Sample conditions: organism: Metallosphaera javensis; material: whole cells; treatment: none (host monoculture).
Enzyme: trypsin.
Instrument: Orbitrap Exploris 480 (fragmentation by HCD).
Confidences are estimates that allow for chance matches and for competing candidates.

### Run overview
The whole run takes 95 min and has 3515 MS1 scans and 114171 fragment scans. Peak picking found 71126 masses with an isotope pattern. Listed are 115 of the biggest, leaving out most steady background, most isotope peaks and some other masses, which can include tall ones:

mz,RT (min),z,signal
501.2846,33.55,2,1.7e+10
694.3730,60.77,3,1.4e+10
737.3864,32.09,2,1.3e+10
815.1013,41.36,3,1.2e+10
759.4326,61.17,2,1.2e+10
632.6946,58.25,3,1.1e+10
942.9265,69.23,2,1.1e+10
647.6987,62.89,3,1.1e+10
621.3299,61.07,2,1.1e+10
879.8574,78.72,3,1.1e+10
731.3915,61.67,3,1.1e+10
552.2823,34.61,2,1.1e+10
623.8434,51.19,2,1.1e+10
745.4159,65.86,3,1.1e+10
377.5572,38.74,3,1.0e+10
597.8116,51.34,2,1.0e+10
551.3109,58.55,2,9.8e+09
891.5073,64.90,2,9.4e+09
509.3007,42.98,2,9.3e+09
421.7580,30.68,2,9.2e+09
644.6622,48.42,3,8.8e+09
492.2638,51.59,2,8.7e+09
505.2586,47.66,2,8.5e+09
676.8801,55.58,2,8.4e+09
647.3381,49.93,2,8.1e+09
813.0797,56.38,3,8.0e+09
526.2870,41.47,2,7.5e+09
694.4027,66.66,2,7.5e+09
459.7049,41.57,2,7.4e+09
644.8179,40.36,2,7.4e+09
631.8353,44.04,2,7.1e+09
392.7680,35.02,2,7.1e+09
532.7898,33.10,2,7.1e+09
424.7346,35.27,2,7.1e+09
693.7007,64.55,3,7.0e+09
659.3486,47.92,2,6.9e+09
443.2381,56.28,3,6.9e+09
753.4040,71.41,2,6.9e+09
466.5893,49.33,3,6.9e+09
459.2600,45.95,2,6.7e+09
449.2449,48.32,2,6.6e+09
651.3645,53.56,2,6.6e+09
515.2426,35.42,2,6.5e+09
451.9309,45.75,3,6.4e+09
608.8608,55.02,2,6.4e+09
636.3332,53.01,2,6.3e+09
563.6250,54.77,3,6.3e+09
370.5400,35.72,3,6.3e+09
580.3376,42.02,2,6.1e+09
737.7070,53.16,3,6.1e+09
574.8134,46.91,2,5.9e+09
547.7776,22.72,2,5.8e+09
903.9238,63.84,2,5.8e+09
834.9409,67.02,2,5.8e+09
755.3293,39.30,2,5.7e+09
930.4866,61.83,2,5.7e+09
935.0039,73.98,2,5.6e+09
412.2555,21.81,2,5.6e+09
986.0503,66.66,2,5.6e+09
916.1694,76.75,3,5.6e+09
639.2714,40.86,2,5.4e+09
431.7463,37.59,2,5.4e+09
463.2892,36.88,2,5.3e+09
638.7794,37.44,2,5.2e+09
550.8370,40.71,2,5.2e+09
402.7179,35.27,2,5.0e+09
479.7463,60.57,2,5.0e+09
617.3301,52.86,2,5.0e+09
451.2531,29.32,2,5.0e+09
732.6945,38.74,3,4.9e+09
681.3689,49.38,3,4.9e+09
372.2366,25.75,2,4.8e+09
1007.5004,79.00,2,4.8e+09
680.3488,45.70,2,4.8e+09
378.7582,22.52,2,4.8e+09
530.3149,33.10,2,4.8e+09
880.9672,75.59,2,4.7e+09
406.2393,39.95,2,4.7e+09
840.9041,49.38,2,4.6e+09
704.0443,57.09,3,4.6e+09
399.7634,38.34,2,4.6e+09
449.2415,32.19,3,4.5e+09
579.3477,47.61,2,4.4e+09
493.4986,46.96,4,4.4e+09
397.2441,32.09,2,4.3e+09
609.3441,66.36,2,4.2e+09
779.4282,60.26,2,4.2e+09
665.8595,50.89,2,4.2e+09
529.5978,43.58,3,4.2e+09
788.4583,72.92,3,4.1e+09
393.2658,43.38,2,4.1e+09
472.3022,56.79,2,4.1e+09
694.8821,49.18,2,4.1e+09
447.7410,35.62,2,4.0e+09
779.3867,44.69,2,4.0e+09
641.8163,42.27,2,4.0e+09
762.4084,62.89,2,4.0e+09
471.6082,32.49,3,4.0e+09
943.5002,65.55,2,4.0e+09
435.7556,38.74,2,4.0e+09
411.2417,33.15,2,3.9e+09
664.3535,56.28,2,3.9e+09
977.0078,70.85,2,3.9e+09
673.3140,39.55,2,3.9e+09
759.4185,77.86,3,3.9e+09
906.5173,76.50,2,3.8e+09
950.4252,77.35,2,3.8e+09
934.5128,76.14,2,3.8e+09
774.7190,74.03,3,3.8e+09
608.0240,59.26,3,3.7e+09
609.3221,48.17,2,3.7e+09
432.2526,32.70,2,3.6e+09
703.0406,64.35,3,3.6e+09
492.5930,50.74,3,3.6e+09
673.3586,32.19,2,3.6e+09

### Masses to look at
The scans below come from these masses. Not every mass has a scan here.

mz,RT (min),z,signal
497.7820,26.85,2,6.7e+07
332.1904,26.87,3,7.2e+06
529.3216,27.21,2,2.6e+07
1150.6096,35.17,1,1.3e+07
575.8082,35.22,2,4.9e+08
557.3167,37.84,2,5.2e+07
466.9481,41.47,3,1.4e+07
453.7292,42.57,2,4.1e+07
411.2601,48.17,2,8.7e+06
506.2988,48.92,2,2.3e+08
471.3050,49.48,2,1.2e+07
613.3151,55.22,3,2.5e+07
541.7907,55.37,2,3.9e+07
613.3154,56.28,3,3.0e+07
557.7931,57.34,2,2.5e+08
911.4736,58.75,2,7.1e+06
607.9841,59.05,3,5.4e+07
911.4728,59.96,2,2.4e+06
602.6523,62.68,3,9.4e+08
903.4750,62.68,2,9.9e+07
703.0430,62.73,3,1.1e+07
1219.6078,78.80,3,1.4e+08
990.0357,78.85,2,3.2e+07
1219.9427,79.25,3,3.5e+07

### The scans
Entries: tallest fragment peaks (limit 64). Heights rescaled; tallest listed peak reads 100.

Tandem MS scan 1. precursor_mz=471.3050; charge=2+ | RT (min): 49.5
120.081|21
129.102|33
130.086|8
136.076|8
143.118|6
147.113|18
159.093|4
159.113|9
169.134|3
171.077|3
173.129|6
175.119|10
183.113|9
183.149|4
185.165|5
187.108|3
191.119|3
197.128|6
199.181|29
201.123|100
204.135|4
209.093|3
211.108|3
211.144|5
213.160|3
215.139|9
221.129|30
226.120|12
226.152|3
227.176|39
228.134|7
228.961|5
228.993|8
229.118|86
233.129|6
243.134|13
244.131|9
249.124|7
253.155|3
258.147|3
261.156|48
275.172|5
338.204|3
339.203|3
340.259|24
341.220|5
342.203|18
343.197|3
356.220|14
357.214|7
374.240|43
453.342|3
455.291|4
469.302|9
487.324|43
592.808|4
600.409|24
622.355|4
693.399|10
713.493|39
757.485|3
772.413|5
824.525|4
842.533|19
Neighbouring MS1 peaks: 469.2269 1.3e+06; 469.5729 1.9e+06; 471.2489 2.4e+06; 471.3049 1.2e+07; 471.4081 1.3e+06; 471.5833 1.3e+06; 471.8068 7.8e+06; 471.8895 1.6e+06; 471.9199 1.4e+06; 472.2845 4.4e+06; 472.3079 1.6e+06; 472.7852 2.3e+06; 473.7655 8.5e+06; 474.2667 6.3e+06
Candidate peptides:
#1 VELIILNK (confidence 95%)
#2 VELIIINK (confidence 5%)
The I/L forms fit the peaks equally well.
Annotation for the leading candidate: [(129.102, "y1-H2O"), (130.086, "y1-NH3"), (147.113, "y1"), (199.181, "int. LI-CO"), (201.123, "a2"), (211.108, "b2-H2O"), (215.139, "int. EL-CO"), (227.176, "int. LI"), (228.134, "int. LN"), (229.118, "b2"), (243.134, "int. EL"), (244.131, "y2-NH3"), (261.156, "y2"), (340.259, "int. LII"), (341.220, "int. ILN"), (342.203, "b3"), (356.220, "int. ELI"), (357.214, "y3-NH3"), (374.240, "y3"), (453.342, "int. LIIL"), (455.291, "b4"), (469.302, "int. ELII"), (487.324, "y4"), (600.409, "y5"), (713.493, "y6"), (824.525, "y7-H2O"), (842.533, "y7")]

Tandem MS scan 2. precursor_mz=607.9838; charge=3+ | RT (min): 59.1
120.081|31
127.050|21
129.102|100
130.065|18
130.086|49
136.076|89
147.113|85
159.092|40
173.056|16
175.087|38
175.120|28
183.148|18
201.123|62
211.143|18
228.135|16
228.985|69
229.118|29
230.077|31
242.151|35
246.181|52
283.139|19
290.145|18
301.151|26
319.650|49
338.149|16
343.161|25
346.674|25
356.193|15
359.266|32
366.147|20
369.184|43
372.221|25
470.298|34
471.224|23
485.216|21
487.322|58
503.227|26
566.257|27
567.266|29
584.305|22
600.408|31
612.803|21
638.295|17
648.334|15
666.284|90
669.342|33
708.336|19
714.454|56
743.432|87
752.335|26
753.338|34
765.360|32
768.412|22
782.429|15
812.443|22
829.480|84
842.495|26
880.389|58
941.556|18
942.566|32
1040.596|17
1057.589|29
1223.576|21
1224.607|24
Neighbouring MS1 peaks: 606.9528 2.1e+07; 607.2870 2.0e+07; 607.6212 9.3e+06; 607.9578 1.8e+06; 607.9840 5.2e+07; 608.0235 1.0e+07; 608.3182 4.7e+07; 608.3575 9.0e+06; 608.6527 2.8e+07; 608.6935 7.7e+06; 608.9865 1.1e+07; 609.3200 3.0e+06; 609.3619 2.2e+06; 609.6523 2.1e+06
Candidate peptides:
#1 GDKW[Oxidation]YVDLDNIQIVK (confidence 90%)
Annotation: [(129.102, "y1-H2O"), (130.086, "y1-NH3"), (136.076, "imm. Y"), (147.113, "y1"), (159.092, "imm. W"), (173.056, "b2"), (201.123, "int. DL-CO"), (228.135, "int. NI"), (229.118, "int. DL"), (230.077, "int. DN"), (242.151, "int. IQ"), (246.181, "y2"), (283.139, "b3-H2O"), (301.151, "b3"), (338.149, "int. W[Oxidation]Y-CO"), (343.161, "int. LDN"), (356.193, "int. NIQ"), (359.266, "y3"), (366.147, "int. W[Oxidation]Y"), (470.298, "y4-NH3"), (485.216, "b4-H2O"), (487.322, "y4"), (503.227, "b4"), (600.408, "y5"), (638.295, "a5"), (666.284, "b5"), (714.454, "y6"), (765.360, "b6"), (812.443, "y7-NH3"), (829.480, "y7"), (880.389, "b7"), (942.566, "y8"), (1057.589, "y9")]

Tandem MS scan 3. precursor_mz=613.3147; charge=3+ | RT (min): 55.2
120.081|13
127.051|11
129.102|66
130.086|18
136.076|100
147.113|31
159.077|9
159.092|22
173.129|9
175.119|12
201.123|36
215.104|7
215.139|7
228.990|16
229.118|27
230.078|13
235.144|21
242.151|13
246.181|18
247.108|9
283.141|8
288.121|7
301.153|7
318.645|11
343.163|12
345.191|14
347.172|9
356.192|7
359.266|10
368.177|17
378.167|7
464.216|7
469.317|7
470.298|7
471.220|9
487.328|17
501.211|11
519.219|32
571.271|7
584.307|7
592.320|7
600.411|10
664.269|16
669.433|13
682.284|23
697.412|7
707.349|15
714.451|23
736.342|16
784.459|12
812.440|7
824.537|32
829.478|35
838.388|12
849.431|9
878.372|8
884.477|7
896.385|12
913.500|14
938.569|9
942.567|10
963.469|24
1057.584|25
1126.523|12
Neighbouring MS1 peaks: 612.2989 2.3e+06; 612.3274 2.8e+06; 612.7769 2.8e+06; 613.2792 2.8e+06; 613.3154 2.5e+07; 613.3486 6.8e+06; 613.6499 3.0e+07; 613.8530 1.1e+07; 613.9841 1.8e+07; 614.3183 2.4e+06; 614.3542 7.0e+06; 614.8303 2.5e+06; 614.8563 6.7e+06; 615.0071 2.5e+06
Relative to scan 2, the neutral mass is about 15.99 Da heavier. Shared peaks include that scan's y2, y3, y4, y5, y6, y7, y8 and y9. Moved by the same mass: that scan's b4 to 519.219, b5 to 682.284, b7 to 896.385.
Candidate peptides:
#1 GDKW[Dioxidation]YVDLDNIQIVK (confidence 90%)
Annotation: [(129.102, "y1-H2O"), (130.086, "y1-NH3"), (136.076, "imm. Y"), (147.113, "y1"), (159.092, "imm. W"), (201.123, "int. DL-CO"), (215.104, "int. VD"), (229.118, "int. DL"), (230.078, "int. DN"), (242.151, "int. IQ"), (246.181, "y2"), (283.141, "b3-H2O"), (301.153, "b3"), (343.163, "int. LDN"), (347.172, "int. KW[Dioxidation]"), (356.192, "int. NIQ"), (359.266, "y3"), (378.167, "int. YVD"), (469.317, "y4-H2O"), (470.298, "y4-NH3"), (471.220, "int. DNIQ"), (487.328, "y4"), (501.211, "b4-H2O"), (519.219, "b4"), (600.411, "y5"), (664.269, "b5-H2O"), (682.284, "b5"), (697.412, "y6-NH3"), (714.451, "y6"), (812.440, "y7-NH3"), (829.478, "y7"), (878.372, "b7-H2O"), (896.385, "b7"), (942.567, "y8"), (1057.584, "y9")]

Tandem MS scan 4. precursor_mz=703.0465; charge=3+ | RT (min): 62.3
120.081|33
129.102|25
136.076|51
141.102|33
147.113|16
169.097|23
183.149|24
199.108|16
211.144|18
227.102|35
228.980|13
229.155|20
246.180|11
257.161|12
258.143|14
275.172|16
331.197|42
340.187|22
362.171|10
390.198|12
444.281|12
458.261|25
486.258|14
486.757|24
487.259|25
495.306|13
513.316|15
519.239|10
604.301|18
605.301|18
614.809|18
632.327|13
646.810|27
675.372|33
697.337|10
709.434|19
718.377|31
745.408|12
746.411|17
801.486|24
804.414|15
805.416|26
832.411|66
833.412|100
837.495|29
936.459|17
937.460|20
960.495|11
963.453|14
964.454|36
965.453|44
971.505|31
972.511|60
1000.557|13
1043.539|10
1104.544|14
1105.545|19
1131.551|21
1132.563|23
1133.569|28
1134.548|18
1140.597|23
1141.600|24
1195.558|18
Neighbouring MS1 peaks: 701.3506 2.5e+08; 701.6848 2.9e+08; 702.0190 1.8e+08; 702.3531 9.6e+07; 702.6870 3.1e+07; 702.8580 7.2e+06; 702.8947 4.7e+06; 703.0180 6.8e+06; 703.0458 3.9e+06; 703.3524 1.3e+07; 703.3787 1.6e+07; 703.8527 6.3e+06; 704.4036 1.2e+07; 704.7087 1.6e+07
Candidate peptides:
#1 RVAVSPVQYFLEPYPDVK (confidence 99%)
Annotation: [(120.081, "b2-NH3²⁺"), (129.102, "y1-H2O"), (136.076, "imm. Y"), (147.113, "y1"), (229.155, "y2-NH3"), (246.180, "y2"), (257.161, "b5²⁺"), (258.143, "int. AVS"), (340.187, "int. LEP"), (458.261, "y4"), (487.259, "int. FLEP"), (495.306, "b5-H2O"), (513.316, "b5"), (604.301, "y5-NH3"), (709.434, "b7"), (718.377, "y6"), (837.495, "b8"), (960.495, "y8"), (1000.557, "b9")]

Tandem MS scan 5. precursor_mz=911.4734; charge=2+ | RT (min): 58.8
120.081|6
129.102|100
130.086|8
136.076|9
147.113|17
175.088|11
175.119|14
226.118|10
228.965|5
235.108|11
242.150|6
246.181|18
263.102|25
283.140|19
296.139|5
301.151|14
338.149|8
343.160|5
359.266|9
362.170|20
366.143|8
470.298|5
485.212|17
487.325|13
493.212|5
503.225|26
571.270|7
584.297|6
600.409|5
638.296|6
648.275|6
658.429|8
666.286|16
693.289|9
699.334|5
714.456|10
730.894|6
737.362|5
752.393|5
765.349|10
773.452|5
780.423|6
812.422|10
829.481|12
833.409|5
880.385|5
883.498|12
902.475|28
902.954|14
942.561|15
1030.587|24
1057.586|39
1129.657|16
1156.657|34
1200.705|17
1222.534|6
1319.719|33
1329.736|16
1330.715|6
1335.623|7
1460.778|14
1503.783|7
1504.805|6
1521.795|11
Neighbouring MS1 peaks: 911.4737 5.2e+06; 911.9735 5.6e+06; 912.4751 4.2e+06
The same neutral mass as scan 2, in a different charge state and at about the same time. Recurring here: scan 2's y2, y3, y4, y5, y6, y7, y8 and y9.
Candidate peptides:
#1 GDKW[Oxidation]YVDLDNIQIVK (confidence 90%)
Annotation: [(129.102, "y1-H2O"), (130.086, "y1-NH3"), (136.076, "imm. Y"), (147.113, "y1"), (242.150, "int. IQ"), (246.181, "y2"), (283.140, "b3-H2O"), (301.151, "b3"), (338.149, "int. W[Oxidation]Y-CO"), (343.160, "int. LDN"), (359.266, "y3"), (366.143, "int. W[Oxidation]Y"), (470.298, "y4-NH3"), (485.212, "b4-H2O"), (487.325, "y4"), (503.225, "b4"), (600.409, "y5"), (638.296, "a5"), (648.275, "b5-H2O"), (666.286, "b5"), (714.456, "y6"), (737.362, "a6"), (752.393, "y12-H2O²⁺"), (765.349, "b6"), (829.481, "y7"), (880.385, "b7"), (902.475, "prec-H2O²⁺"), (902.954, "prec-NH3²⁺"), (942.561, "y8"), (1057.586, "y9"), (1156.657, "y10"), (1222.534, "b10"), (1319.719, "y11"), (1335.623, "b11"), (1503.783, "y12-H2O"), (1521.795, "y12")]

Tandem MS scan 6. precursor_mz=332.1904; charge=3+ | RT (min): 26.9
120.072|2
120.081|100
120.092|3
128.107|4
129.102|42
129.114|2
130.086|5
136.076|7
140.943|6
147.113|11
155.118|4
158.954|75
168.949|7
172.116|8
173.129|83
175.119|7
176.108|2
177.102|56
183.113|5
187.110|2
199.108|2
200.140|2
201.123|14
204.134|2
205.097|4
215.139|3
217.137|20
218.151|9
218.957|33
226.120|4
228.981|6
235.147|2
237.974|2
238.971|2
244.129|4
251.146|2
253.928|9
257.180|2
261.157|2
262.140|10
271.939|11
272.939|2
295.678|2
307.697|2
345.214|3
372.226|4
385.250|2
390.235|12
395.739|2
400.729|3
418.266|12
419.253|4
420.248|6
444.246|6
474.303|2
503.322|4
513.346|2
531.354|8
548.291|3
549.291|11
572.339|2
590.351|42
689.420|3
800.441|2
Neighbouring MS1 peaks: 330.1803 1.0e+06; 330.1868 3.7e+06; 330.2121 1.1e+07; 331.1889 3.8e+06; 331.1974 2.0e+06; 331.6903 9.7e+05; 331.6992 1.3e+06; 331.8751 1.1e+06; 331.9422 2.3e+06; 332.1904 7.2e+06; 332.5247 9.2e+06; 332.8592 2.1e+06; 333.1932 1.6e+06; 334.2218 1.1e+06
Candidate peptides:
#1 GFTVSIKDK (confidence 99%)
Annotation: [(120.081, "imm. F"), (129.102, "y1-H2O"), (130.086, "y1-NH3"), (147.113, "y1"), (177.102, "a2"), (187.110, "y3-NH3²⁺"), (205.097, "b2"), (244.129, "y2-H2O"), (262.140, "y2"), (295.678, "y5²⁺"), (345.214, "y6²⁺"), (372.226, "y3-H2O"), (390.235, "y3"), (395.739, "y7²⁺"), (444.246, "int. SIKD"), (503.322, "y4"), (572.339, "y5-H2O"), (590.351, "y5"), (689.420, "y6")]

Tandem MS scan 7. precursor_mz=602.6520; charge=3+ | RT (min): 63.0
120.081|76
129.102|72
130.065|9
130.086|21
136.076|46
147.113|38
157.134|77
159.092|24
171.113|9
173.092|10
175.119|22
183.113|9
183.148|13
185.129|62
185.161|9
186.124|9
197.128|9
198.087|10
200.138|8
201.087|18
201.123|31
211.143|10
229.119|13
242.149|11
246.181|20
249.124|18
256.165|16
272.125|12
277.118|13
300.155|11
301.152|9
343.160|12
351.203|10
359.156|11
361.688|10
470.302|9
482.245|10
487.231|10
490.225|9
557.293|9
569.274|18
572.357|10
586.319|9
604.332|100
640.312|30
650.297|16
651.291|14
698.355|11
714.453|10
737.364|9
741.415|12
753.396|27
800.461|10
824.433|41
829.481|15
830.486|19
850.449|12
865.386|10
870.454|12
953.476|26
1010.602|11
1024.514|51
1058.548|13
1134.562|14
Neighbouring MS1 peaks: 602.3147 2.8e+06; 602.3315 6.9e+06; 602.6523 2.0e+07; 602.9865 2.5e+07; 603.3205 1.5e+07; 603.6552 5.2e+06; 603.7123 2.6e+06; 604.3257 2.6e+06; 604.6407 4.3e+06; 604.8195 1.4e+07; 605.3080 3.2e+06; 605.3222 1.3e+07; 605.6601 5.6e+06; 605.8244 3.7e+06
Relative to scan 2, the neutral mass is about 16.00 Da lighter. Shared peaks include that scan's b3, y1, y2, y6 and y7. Shifted by that mass: scan 2's b4 to 487.231, b5 to 650.297.
Candidate peptides:
#1 GDKWYVDLDNIQIVK (confidence 99%)
Annotation: [(129.102, "y1-H2O"), (130.086, "y1-NH3"), (136.076, "imm. Y"), (147.113, "y1"), (159.092, "imm. W"), (246.181, "y2"), (301.152, "b3"), (470.302, "y4-NH3"), (487.231, "b4"), (650.297, "b5"), (714.453, "y6"), (829.481, "y7")]

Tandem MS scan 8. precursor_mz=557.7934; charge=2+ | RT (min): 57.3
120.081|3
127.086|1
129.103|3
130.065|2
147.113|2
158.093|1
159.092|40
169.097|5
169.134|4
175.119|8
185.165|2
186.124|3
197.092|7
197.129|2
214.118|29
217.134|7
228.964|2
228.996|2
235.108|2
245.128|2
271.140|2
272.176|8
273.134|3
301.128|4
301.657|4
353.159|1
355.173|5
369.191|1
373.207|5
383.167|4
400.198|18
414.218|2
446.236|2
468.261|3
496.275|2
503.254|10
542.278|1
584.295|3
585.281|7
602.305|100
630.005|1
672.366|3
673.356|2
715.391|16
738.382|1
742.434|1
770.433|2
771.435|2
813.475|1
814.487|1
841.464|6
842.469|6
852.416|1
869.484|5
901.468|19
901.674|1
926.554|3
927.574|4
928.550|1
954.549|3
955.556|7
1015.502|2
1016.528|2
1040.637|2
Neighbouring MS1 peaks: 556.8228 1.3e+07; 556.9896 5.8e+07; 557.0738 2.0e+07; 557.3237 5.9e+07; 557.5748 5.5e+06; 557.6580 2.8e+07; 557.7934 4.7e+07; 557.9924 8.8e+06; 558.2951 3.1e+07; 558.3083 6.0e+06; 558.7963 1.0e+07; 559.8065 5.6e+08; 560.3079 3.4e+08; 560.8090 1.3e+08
Candidate peptides:
#1 VNWIPSWGR (confidence 99%)
Annotation: [(158.093, "y1-NH3"), (159.092, "imm. W"), (175.119, "y1"), (186.124, "a2"), (197.092, "b2-NH3"), (214.118, "b2"), (273.134, "int. NW-CO"), (301.128, "int. NW"), (301.657, "y5²⁺"), (383.167, "b3-NH3"), (400.198, "b3"), (584.295, "y5-H2O"), (585.281, "y5-NH3"), (602.305, "y5"), (715.391, "y6"), (901.468, "y7"), (1015.502, "y8")]

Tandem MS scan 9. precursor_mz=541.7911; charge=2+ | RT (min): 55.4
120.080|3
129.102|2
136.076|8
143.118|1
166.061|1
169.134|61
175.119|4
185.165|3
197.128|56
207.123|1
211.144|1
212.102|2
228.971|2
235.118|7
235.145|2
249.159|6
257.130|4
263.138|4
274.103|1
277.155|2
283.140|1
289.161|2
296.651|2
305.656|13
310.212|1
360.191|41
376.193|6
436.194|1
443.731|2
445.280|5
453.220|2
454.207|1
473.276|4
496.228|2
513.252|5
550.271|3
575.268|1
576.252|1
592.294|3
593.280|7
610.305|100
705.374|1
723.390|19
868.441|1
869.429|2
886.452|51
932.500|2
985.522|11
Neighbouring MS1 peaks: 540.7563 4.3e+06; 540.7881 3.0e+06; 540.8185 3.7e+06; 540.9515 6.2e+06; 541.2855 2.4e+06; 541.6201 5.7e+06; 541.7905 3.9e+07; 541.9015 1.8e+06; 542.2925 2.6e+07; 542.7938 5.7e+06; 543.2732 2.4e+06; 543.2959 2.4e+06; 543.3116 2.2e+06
Candidate peptides:
#1 PVYLPHSGGR (confidence 99%)
Annotation: [(136.076, "imm. Y"), (169.134, "a2"), (175.119, "y1"), (197.128, "b2"), (207.123, "int. PH-CO"), (211.144, "int. LP"), (235.118, "int. PH"), (235.145, "int. VY-CO"), (249.159, "int. YL-CO"), (257.130, "y5²⁺"), (263.138, "int. VY"), (277.155, "int. YL"), (289.161, "y3"), (296.651, "y6-H2O²⁺"), (305.656, "y6²⁺"), (360.191, "b3"), (376.193, "y4"), (436.194, "int. PHSGG"), (443.731, "y8²⁺"), (445.280, "a4"), (473.276, "b4"), (496.228, "y5-NH3"), (513.252, "y5"), (592.294, "y6-H2O"), (593.280, "y6-NH3"), (610.305, "y6"), (705.374, "y7-H2O"), (723.390, "y7"), (868.441, "y8-H2O"), (869.429, "y8-NH3"), (886.452, "y8"), (985.522, "y9")]

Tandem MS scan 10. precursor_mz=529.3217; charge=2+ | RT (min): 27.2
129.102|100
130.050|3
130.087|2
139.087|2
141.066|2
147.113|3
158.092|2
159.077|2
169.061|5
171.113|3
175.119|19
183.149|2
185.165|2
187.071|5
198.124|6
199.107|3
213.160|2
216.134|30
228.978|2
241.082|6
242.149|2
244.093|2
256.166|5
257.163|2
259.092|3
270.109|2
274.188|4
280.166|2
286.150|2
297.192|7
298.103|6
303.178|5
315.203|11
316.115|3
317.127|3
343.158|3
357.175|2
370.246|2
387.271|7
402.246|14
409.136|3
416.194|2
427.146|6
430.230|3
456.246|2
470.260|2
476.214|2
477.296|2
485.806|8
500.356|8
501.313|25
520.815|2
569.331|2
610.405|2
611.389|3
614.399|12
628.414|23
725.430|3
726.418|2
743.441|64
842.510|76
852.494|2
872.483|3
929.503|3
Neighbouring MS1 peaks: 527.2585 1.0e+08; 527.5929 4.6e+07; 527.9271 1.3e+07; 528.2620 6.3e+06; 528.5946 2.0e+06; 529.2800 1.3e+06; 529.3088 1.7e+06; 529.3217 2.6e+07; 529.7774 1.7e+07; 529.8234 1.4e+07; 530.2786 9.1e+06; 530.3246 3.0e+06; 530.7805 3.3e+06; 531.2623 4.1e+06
Candidate peptides:
#1 SKVDQIVIR (confidence 95%)
Annotation: [(158.092, "y1-NH3"), (175.119, "y1"), (185.165, "int. IV-CO"), (198.124, "b2-H2O"), (199.107, "b2-NH3"), (213.160, "int. IV"), (216.134, "b2"), (242.149, "int. QI"), (244.093, "int. DQ"), (297.192, "b3-H2O"), (315.203, "b3"), (357.175, "int. DQI"), (370.246, "y3-NH3"), (387.271, "y3"), (430.230, "b4"), (456.246, "int. VDQI"), (477.296, "y8-NH3²⁺"), (485.806, "y8²⁺"), (500.356, "y4"), (611.389, "y5-NH3"), (628.414, "y5"), (725.430, "y6-H2O"), (726.418, "y6-NH3"), (743.441, "y6"), (842.510, "y7")]
Likely interfering peptide: EGEEVIVQR, charge 2, m/z 529.78; its peaks: b2 187.071, y2 303.178, b3 316.115, y3 402.246, y5 614.399, y7 872.483, y8 929.503

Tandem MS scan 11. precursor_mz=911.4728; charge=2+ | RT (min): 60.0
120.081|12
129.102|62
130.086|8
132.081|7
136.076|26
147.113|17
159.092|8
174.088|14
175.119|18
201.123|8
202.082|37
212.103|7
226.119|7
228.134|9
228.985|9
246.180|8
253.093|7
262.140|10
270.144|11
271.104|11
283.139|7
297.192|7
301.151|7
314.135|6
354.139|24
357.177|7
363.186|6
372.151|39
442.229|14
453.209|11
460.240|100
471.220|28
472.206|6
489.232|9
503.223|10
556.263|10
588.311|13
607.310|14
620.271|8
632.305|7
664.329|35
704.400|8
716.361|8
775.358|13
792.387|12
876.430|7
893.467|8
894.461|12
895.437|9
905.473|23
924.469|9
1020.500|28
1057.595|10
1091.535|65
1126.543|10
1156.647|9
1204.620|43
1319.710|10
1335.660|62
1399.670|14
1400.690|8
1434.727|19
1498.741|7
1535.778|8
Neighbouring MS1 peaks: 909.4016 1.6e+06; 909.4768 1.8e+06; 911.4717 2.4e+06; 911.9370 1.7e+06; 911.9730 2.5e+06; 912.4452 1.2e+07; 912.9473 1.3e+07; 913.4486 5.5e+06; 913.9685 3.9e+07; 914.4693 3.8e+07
Candidate peptides:
#1 GDKW[Oxidation]YVDLDNIQIVK (confidence 40%)
#2 something else (confidence 60%)
Annotation: [(129.102, "y1-H2O"), (130.086, "y1-NH3"), (136.076, "imm. Y"), (147.113, "y1"), (159.092, "imm. W"), (246.180, "y2"), (283.139, "b3-H2O"), (301.151, "b3"), (503.223, "b4"), (1057.595, "y9"), (1156.647, "y10"), (1319.710, "y11")]

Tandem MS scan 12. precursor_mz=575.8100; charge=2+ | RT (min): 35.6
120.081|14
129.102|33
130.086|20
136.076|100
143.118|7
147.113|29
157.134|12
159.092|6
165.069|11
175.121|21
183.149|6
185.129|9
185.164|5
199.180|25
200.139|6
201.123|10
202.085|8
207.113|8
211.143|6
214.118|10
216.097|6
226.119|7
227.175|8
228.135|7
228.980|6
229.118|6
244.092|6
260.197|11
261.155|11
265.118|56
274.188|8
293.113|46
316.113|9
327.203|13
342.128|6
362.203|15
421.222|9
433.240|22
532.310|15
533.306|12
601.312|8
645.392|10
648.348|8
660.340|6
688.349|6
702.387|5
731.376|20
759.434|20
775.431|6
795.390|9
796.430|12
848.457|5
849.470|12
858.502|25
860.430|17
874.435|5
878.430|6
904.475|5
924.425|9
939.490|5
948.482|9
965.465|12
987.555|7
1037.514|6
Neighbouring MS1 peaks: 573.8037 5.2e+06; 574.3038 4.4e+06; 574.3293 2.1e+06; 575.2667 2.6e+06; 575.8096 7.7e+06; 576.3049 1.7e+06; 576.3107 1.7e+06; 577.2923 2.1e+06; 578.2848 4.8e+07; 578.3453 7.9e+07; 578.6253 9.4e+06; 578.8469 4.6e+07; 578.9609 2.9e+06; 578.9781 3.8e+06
Candidate peptides:
#1 YEVNLVATNK (confidence 99%)
Annotation: [(129.102, "y1-H2O"), (130.086, "y1-NH3"), (136.076, "imm. Y"), (147.113, "y1"), (200.139, "int. NL-CO"), (201.123, "int. EV-CO"), (214.118, "int. VN"), (216.097, "int. TN"), (228.135, "int. NL"), (229.118, "int. EV"), (261.155, "y2"), (265.118, "a2"), (293.113, "b2"), (327.203, "int. VNL"), (362.203, "y3"), (433.240, "y4"), (532.310, "y5"), (645.392, "y6"), (759.434, "y7"), (858.502, "y8"), (987.555, "y9")]

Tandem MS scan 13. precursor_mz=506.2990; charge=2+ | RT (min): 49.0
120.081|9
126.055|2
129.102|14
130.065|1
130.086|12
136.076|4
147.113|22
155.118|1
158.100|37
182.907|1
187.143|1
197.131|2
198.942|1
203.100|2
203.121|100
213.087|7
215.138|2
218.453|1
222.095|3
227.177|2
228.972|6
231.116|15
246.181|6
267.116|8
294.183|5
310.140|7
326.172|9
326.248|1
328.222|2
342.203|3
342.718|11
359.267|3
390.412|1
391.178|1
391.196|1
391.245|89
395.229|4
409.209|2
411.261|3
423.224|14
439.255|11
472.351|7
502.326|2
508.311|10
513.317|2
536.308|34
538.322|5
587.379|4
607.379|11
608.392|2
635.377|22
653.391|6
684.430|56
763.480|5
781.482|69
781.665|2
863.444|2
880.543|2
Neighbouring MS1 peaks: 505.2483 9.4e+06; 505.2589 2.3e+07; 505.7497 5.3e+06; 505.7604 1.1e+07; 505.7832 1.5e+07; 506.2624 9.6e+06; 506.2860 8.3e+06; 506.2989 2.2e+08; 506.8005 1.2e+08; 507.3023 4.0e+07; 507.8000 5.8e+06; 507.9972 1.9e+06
Candidate peptides:
#1 MVPPDLLVK (confidence 99%)
Annotation: [(129.102, "y1-H2O"), (130.086, "y1-NH3"), (147.113, "y1"), (197.131, "int. VP"), (203.121, "a2"), (213.087, "int. PD"), (227.177, "int. LL"), (231.116, "b2"), (246.181, "y2"), (294.183, "int. VPP"), (310.140, "int. PPD"), (326.172, "int. PDL"), (342.203, "int. DLL"), (342.718, "y6²⁺"), (359.267, "y3"), (391.245, "y7²⁺"), (409.209, "int. VPPD"), (423.224, "int. PPDL"), (439.255, "int. PDLL"), (472.351, "y4"), (536.308, "int. PPDLL"), (538.322, "int. PDLLV"), (587.379, "y5"), (635.377, "int. PPDLLV"), (684.430, "y6"), (781.482, "y7"), (880.543, "y8")]

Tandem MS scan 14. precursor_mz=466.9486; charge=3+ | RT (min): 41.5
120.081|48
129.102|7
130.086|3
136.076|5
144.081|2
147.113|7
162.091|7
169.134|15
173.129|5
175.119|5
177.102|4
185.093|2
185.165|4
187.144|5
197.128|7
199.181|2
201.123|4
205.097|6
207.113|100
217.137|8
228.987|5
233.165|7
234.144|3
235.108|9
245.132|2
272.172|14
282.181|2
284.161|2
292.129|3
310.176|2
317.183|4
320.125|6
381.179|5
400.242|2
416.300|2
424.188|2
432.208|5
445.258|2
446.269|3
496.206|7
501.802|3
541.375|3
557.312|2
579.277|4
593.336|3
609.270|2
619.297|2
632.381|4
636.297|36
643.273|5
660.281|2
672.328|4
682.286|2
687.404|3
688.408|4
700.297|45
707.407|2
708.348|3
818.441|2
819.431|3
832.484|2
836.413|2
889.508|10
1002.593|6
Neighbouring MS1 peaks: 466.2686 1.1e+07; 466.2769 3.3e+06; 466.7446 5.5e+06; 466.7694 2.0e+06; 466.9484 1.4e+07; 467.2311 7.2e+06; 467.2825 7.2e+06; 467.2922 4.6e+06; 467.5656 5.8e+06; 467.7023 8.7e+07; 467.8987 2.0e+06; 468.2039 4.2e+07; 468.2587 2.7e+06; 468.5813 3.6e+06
Candidate peptides:
#1 VSPLIGSLSEIRK (confidence 90%)
Annotation: [(129.102, "y1-H2O"), (130.086, "y1-NH3"), (147.113, "y1"), (284.161, "b3"), (416.300, "y3"), (445.258, "y8²⁺"), (501.802, "y9²⁺"), (632.381, "y5"), (832.484, "y7"), (889.508, "y8"), (1002.593, "y9")]
Likely interfering peptide: SFGFDM[Oxidation]SK, charge 2, m/z 467.70; its peaks: y2 234.144, b2 235.108, b3 292.129, y3 381.179, y4 496.206, y5 643.273, y6 700.297

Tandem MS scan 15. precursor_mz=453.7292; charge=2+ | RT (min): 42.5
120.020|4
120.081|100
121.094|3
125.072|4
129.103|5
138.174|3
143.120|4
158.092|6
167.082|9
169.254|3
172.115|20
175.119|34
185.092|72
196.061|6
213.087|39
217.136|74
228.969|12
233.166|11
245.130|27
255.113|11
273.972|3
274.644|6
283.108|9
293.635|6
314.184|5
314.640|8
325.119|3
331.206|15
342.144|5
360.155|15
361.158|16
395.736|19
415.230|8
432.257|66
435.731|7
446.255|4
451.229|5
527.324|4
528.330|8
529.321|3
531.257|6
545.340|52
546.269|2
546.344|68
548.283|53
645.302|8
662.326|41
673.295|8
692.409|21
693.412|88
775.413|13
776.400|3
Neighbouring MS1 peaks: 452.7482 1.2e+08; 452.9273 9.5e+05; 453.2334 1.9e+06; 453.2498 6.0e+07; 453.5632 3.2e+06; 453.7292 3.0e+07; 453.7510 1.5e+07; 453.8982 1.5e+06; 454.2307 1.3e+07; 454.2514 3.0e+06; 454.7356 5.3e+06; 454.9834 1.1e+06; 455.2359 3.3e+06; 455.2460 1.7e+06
Candidate peptides:
#1 MLNPFER (confidence 99%)
Annotation: [(120.081, "imm. F"), (158.092, "y1-NH3"), (175.119, "y1"), (217.136, "a2"), (245.130, "b2"), (274.644, "y4²⁺"), (342.144, "b3-NH3"), (451.229, "y3"), (531.257, "y4-NH3"), (548.283, "y4"), (645.302, "y5-NH3"), (662.326, "y5"), (775.413, "y6")]

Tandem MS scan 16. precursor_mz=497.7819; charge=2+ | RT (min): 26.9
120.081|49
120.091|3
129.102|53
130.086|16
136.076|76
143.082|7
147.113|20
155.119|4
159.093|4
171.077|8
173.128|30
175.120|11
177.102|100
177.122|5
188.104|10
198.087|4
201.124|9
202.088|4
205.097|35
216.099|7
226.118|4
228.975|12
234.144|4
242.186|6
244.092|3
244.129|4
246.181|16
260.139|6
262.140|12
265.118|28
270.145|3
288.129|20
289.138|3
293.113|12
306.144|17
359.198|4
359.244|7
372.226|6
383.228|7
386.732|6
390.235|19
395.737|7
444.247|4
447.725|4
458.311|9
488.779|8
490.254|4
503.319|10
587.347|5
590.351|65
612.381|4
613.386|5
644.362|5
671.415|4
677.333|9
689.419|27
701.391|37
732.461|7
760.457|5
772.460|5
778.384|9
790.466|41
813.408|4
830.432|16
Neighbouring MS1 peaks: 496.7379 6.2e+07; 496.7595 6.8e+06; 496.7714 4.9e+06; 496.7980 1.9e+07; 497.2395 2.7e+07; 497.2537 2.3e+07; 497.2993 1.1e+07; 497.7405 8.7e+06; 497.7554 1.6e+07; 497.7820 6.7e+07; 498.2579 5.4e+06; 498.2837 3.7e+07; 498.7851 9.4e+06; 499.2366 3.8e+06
Same neutral mass as scan 6, at another charge and at about the same time. Recurring here: that scan's b2, y1, y2, y3, y4, y5, y6 and y7²⁺.
Candidate peptides:
#1 GFTVSIKDK (confidence 99%)
Annotation: [(120.081, "imm. F"), (129.102, "y1-H2O"), (130.086, "y1-NH3"), (147.113, "y1"), (173.128, "int. TV-CO"), (177.102, "a2"), (201.124, "int. TV"), (205.097, "b2"), (242.186, "int. IK"), (244.129, "y2-H2O"), (262.140, "y2"), (306.144, "b3"), (372.226, "y3-H2O"), (386.732, "y7-H2O²⁺"), (390.235, "y3"), (395.737, "y7²⁺"), (444.247, "int. SIKD"), (488.779, "prec-H2O²⁺"), (503.319, "y4"), (590.351, "y5"), (671.415, "y6-H2O"), (689.419, "y6"), (772.460, "y7-H2O"), (790.466, "y7")]

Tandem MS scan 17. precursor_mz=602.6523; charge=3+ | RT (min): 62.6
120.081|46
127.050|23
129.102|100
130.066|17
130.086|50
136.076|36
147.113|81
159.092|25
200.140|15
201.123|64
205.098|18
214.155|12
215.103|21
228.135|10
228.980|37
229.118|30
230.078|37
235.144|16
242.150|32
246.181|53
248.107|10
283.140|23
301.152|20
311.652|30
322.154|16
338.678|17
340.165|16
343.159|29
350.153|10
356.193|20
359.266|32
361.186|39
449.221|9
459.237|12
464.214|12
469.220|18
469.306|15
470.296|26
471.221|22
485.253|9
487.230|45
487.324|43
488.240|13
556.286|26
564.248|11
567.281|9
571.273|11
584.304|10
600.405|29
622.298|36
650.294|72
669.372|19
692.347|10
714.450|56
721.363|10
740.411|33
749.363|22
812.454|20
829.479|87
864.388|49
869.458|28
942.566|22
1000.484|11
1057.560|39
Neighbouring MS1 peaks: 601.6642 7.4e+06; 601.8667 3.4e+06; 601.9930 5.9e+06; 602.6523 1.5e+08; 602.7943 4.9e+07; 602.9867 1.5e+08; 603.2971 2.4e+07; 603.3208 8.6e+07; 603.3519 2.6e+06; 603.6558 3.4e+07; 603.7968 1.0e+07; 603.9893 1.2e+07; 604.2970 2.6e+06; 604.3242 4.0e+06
Same precursor as scan 7 and at about the same time. Shared peaks include that scan's b3, b4, b5, y1, y2, y6 and y7.
Candidate peptides:
#1 GDKWYVDLDNIQIVK (confidence 99%)
Annotation: [(129.102, "y1-H2O"), (130.086, "y1-NH3"), (136.076, "imm. Y"), (147.113, "y1"), (159.092, "imm. W"), (200.140, "int. NI-CO"), (201.123, "int. DL-CO"), (214.155, "int. IQ-CO"), (215.103, "int. VD"), (228.135, "int. NI"), (229.118, "int. DL"), (230.078, "int. DN"), (242.150, "int. IQ"), (246.181, "y2"), (283.140, "b3-H2O"), (301.152, "b3"), (343.159, "int. LDN"), (356.193, "int. NIQ"), (359.266, "y3"), (449.221, "int. WYV"), (459.237, "a4"), (469.220, "b4-H2O"), (470.296, "y4-NH3"), (471.221, "int. DNIQ"), (487.230, "b4"), (487.324, "y4"), (564.248, "int. WYVD"), (600.405, "y5"), (622.298, "a5"), (650.294, "b5"), (714.450, "y6"), (721.363, "a6"), (749.363, "b6"), (812.454, "y7-NH3"), (829.479, "y7"), (864.388, "b7"), (942.566, "y8")]
Likely interfering peptide: FGMEALAFYR, charge 2, m/z 602.79; its peaks: b2 205.098, y3 485.253, y4 556.286, y5 669.372, y6 740.411, y7 869.458

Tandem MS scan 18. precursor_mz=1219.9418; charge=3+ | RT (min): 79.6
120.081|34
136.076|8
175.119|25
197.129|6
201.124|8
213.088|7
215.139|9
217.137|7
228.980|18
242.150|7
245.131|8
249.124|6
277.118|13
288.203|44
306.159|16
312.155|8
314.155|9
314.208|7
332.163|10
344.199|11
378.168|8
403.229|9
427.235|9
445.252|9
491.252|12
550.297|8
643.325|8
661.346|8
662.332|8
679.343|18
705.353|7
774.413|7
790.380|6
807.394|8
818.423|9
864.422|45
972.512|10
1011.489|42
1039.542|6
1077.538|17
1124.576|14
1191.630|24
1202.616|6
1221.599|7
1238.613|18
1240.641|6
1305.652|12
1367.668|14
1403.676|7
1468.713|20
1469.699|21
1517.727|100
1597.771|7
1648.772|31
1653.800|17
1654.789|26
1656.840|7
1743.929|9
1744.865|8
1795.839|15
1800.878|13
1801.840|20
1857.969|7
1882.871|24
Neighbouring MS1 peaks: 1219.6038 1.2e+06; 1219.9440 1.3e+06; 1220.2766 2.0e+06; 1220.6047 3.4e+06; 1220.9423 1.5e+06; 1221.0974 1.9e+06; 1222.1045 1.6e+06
Candidate peptides:
#1 LTFEVDGSVDKPDVIGAIFGQTENLFGQEFDLR at M+1 (confidence 85%)
#2 something else (confidence 15%)
Annotation: [(120.081, "imm. F"), (175.119, "y1"), (197.129, "b2-H2O"), (213.088, "int. PD"), (215.139, "b2"), (242.150, "int. IGA"), (249.124, "int. TF"), (277.118, "int. FE"), (288.203, "y2"), (312.155, "int. PDV"), (344.199, "b3-H2O"), (378.168, "int. TFE"), (403.229, "y3"), (491.252, "b4"), (550.297, "y4"), (679.343, "y5"), (705.353, "b6"), (790.380, "y6-NH3"), (807.394, "y6"), (864.422, "y7"), (1011.489, "y8"), (1124.576, "y9"), (1221.599, "y10-NH3"), (1238.613, "y10"), (1367.668, "y11"), (1403.676, "b13"), (1468.713, "y12"), (1653.800, "y14"), (1800.878, "y15")]

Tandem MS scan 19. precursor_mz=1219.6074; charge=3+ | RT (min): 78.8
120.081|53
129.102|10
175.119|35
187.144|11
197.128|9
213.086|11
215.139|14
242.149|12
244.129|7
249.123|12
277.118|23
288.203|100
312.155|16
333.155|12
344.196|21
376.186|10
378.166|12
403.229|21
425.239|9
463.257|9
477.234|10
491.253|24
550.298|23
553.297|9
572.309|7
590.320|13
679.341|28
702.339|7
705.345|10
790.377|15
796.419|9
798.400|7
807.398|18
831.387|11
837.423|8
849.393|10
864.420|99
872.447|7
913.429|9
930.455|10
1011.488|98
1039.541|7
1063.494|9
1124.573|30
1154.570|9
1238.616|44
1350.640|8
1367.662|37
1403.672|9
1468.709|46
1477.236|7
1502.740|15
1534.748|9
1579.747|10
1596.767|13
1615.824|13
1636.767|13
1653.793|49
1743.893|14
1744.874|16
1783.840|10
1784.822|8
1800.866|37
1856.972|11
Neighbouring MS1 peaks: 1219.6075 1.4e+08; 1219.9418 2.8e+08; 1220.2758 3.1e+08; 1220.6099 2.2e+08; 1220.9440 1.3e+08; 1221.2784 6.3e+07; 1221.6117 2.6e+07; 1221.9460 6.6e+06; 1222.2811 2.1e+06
Candidate peptides:
#1 LTFEVDGSVDKPDVIGAIFGQTENLFGQEFDLR (confidence 99%)
Annotation: [(120.081, "imm. F"), (175.119, "y1"), (187.144, "a2"), (197.128, "b2-H2O"), (213.086, "int. PD"), (215.139, "b2"), (242.149, "int. IGA"), (244.129, "int. DK"), (249.123, "int. TF"), (277.118, "int. FE"), (288.203, "y2"), (312.155, "int. PDV"), (333.155, "int. FGQ"), (344.196, "b3-H2O"), (376.186, "int. FEV"), (378.166, "int. TFE"), (403.229, "y3"), (425.239, "int. PDVI"), (463.257, "a4"), (477.234, "int. TFEV"), (491.253, "b4"), (550.298, "y4"), (553.297, "int. PDVIGA"), (572.309, "b5-H2O"), (590.320, "b5"), (679.341, "y5"), (702.339, "b13²⁺"), (705.345, "b6"), (790.377, "y6-NH3"), (807.398, "y6"), (831.387, "b8-H2O"), (849.393, "b8"), (864.420, "y7"), (872.447, "b17²⁺"), (930.455, "b9-H2O"), (1011.488, "y8"), (1063.494, "b10"), (1124.573, "y9"), (1238.616, "y10"), (1350.640, "y11-NH3"), (1367.662, "y11"), (1403.672, "b13"), (1468.709, "y12"), (1502.740, "b14"), (1579.747, "y13-NH3"), (1596.767, "y13"), (1615.824, "b15"), (1636.767, "y14-NH3"), (1653.793, "y14"), (1743.893, "b17"), (1783.840, "y15-NH3"), (1800.866, "y15"), (1856.972, "b18")]

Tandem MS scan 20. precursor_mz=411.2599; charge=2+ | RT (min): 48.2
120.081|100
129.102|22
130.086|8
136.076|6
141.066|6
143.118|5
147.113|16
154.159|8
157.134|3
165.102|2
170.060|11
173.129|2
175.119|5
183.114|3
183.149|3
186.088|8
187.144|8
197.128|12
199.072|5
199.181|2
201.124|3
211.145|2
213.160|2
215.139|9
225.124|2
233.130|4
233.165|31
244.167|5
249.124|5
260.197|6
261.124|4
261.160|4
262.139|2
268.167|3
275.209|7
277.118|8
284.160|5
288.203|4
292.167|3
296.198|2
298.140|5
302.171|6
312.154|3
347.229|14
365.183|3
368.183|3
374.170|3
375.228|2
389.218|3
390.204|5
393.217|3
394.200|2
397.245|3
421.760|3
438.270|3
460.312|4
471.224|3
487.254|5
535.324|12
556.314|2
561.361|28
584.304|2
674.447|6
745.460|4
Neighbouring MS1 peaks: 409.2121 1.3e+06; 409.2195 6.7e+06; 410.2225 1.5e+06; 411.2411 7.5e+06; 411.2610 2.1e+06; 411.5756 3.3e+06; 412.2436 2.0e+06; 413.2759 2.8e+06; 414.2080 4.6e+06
Candidate peptides:
#1 FITISIK (confidence 85%)
#2 FITISLK (confidence 10%)
The I/L forms fit the peaks equally well.
Annotation for the leading candidate: [(120.081, "imm. F"), (129.102, "y1-H2O"), (130.086, "y1-NH3"), (147.113, "y1"), (173.129, "int. IS-CO"), (183.114, "int. IS-H2O"), (187.144, "int. IT-CO"), (197.128, "int. IT-H2O"), (201.124, "int. IS"), (215.139, "int. IT"), (233.165, "a2"), (260.197, "y2"), (261.160, "b2"), (284.160, "int. TIS-H2O"), (302.171, "int. TIS"), (347.229, "y3"), (460.312, "y4"), (561.361, "y5"), (674.447, "y6")]

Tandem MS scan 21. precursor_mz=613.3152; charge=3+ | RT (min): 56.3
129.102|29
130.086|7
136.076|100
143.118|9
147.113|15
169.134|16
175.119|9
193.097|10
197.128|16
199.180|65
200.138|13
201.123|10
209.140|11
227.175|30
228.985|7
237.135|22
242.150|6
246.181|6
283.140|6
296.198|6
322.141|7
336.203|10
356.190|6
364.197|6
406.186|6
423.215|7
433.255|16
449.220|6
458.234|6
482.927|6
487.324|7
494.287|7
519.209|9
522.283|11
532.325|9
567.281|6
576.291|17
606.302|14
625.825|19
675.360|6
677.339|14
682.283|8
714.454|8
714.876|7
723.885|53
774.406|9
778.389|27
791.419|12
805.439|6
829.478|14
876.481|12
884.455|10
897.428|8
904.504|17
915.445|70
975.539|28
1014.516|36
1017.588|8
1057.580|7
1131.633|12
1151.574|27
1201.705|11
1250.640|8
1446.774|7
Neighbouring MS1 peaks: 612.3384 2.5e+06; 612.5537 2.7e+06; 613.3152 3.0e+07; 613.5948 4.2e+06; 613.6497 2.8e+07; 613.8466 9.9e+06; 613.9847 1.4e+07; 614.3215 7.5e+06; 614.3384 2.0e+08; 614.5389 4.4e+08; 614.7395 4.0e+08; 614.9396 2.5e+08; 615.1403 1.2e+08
The same precursor as scan 3. Shared peaks include that scan's b5, y1, y2, y4, y6, y7 and y9.
Candidate peptides:
#1 GDKW[Dioxidation]YVDLDNIQIVK (confidence 70%)
#2 something else (confidence 30%)
Annotation: [(129.102, "y1-H2O"), (130.086, "y1-NH3"), (136.076, "imm. Y"), (147.113, "y1"), (246.181, "y2"), (283.140, "b3-H2O"), (487.324, "y4"), (682.283, "b5"), (714.454, "y6"), (829.478, "y7"), (1057.580, "y9")]

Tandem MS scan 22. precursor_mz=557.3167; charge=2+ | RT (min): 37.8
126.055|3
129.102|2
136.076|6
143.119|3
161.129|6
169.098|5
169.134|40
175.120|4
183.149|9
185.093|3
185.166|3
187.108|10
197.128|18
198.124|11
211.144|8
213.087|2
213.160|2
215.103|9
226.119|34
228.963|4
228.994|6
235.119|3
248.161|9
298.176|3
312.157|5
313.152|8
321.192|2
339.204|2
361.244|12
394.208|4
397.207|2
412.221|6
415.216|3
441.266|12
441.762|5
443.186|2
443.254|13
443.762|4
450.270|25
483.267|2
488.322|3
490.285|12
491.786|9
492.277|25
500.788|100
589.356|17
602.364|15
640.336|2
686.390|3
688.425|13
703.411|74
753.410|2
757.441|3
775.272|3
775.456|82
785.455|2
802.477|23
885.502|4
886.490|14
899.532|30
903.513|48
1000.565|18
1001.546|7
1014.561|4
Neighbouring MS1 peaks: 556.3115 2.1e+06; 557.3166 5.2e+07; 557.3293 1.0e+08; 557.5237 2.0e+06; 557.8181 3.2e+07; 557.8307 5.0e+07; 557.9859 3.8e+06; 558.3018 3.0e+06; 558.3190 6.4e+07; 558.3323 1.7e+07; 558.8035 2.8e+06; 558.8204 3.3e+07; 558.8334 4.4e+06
Candidate peptides:
#1 VDPVTNTLVR (confidence 99%)
Annotation: [(175.120, "y1"), (187.108, "a2"), (215.103, "b2"), (298.176, "int. PVT"), (312.157, "b3"), (412.221, "int. PVTN"), (441.266, "y8-H2O²⁺"), (441.762, "y8-NH3²⁺"), (450.270, "y8²⁺"), (488.322, "y4"), (602.364, "y5"), (686.390, "y6-NH3"), (703.411, "y6"), (785.455, "y7-NH3"), (802.477, "y7"), (899.532, "y8"), (1014.561, "y9")]

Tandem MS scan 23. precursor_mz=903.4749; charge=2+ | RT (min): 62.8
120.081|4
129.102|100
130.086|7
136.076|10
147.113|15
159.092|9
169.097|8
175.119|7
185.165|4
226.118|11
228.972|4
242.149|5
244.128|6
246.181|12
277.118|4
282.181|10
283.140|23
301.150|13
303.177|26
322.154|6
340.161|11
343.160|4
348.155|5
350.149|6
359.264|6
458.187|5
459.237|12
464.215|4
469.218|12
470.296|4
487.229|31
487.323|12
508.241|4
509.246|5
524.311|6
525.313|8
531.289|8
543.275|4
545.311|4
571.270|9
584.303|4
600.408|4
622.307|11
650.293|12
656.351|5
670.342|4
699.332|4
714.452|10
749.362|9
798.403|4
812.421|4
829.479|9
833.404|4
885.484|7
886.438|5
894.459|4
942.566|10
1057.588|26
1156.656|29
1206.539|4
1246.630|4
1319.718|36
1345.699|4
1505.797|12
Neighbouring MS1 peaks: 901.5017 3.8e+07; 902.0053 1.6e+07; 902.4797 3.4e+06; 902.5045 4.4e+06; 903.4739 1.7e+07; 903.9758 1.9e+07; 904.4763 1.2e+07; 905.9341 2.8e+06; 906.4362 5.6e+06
The same neutral mass as scan 17, in a different charge state and at about the same time. The peaks in common include scan 17's y1, y2, y3, y4, y5, y6, y7 and y8.
Candidate peptides:
#1 GDKWYVDLDNIQIVK (confidence 99%)
Annotation: [(129.102, "y1-H2O"), (130.086, "y1-NH3"), (136.076, "imm. Y"), (147.113, "y1"), (159.092, "imm. W"), (242.149, "int. IQ"), (244.128, "int. DK"), (246.181, "y2"), (283.140, "b3-H2O"), (301.150, "b3"), (322.154, "int. WY-CO"), (343.160, "int. LDN"), (350.149, "int. WY"), (359.264, "y3"), (458.187, "int. DLDN"), (459.237, "a4"), (469.218, "b4-H2O"), (470.296, "y4-NH3"), (487.229, "b4"), (487.323, "y4"), (600.408, "y5"), (650.293, "b5"), (714.452, "y6"), (749.362, "b6"), (829.479, "y7"), (942.566, "y8"), (1057.588, "y9"), (1156.656, "y10"), (1206.539, "b10"), (1319.718, "y11"), (1505.797, "y12")]

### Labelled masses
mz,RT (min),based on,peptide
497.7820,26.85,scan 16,GFTVSIKDK
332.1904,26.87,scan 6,GFTVSIKDK
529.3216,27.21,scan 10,SKVDQIVIR
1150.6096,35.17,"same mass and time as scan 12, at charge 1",YEVNLVATNK
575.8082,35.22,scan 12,YEVNLVATNK
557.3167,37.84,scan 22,VDPVTNTLVR
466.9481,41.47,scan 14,VSPLIGSLSEIRK
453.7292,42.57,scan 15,MLNPFER
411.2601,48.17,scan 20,FITISIK
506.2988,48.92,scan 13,MVPPDLLVK
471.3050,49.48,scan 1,VELIILNK
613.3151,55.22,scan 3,GDKW[Dioxidation]YVDLDNIQIVK
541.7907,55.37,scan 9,PVYLPHSGGR
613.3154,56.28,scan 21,GDKW[Dioxidation]YVDLDNIQIVK (uncertain)
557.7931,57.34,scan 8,VNWIPSWGR
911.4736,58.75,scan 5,GDKW[Oxidation]YVDLDNIQIVK
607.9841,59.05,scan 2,GDKW[Oxidation]YVDLDNIQIVK
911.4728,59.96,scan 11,GDKW[Oxidation]YVDLDNIQIVK (only a guess)
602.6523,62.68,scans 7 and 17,GDKWYVDLDNIQIVK
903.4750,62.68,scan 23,GDKWYVDLDNIQIVK
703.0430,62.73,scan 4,RVAVSPVQYFLEPYPDVK
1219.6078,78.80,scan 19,LTFEVDGSVDKPDVIGAIFGQTENLFGQEFDLR
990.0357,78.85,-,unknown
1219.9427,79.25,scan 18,LTFEVDGSVDKPDVIGAIFGQTENLFGQEFDLR at M+1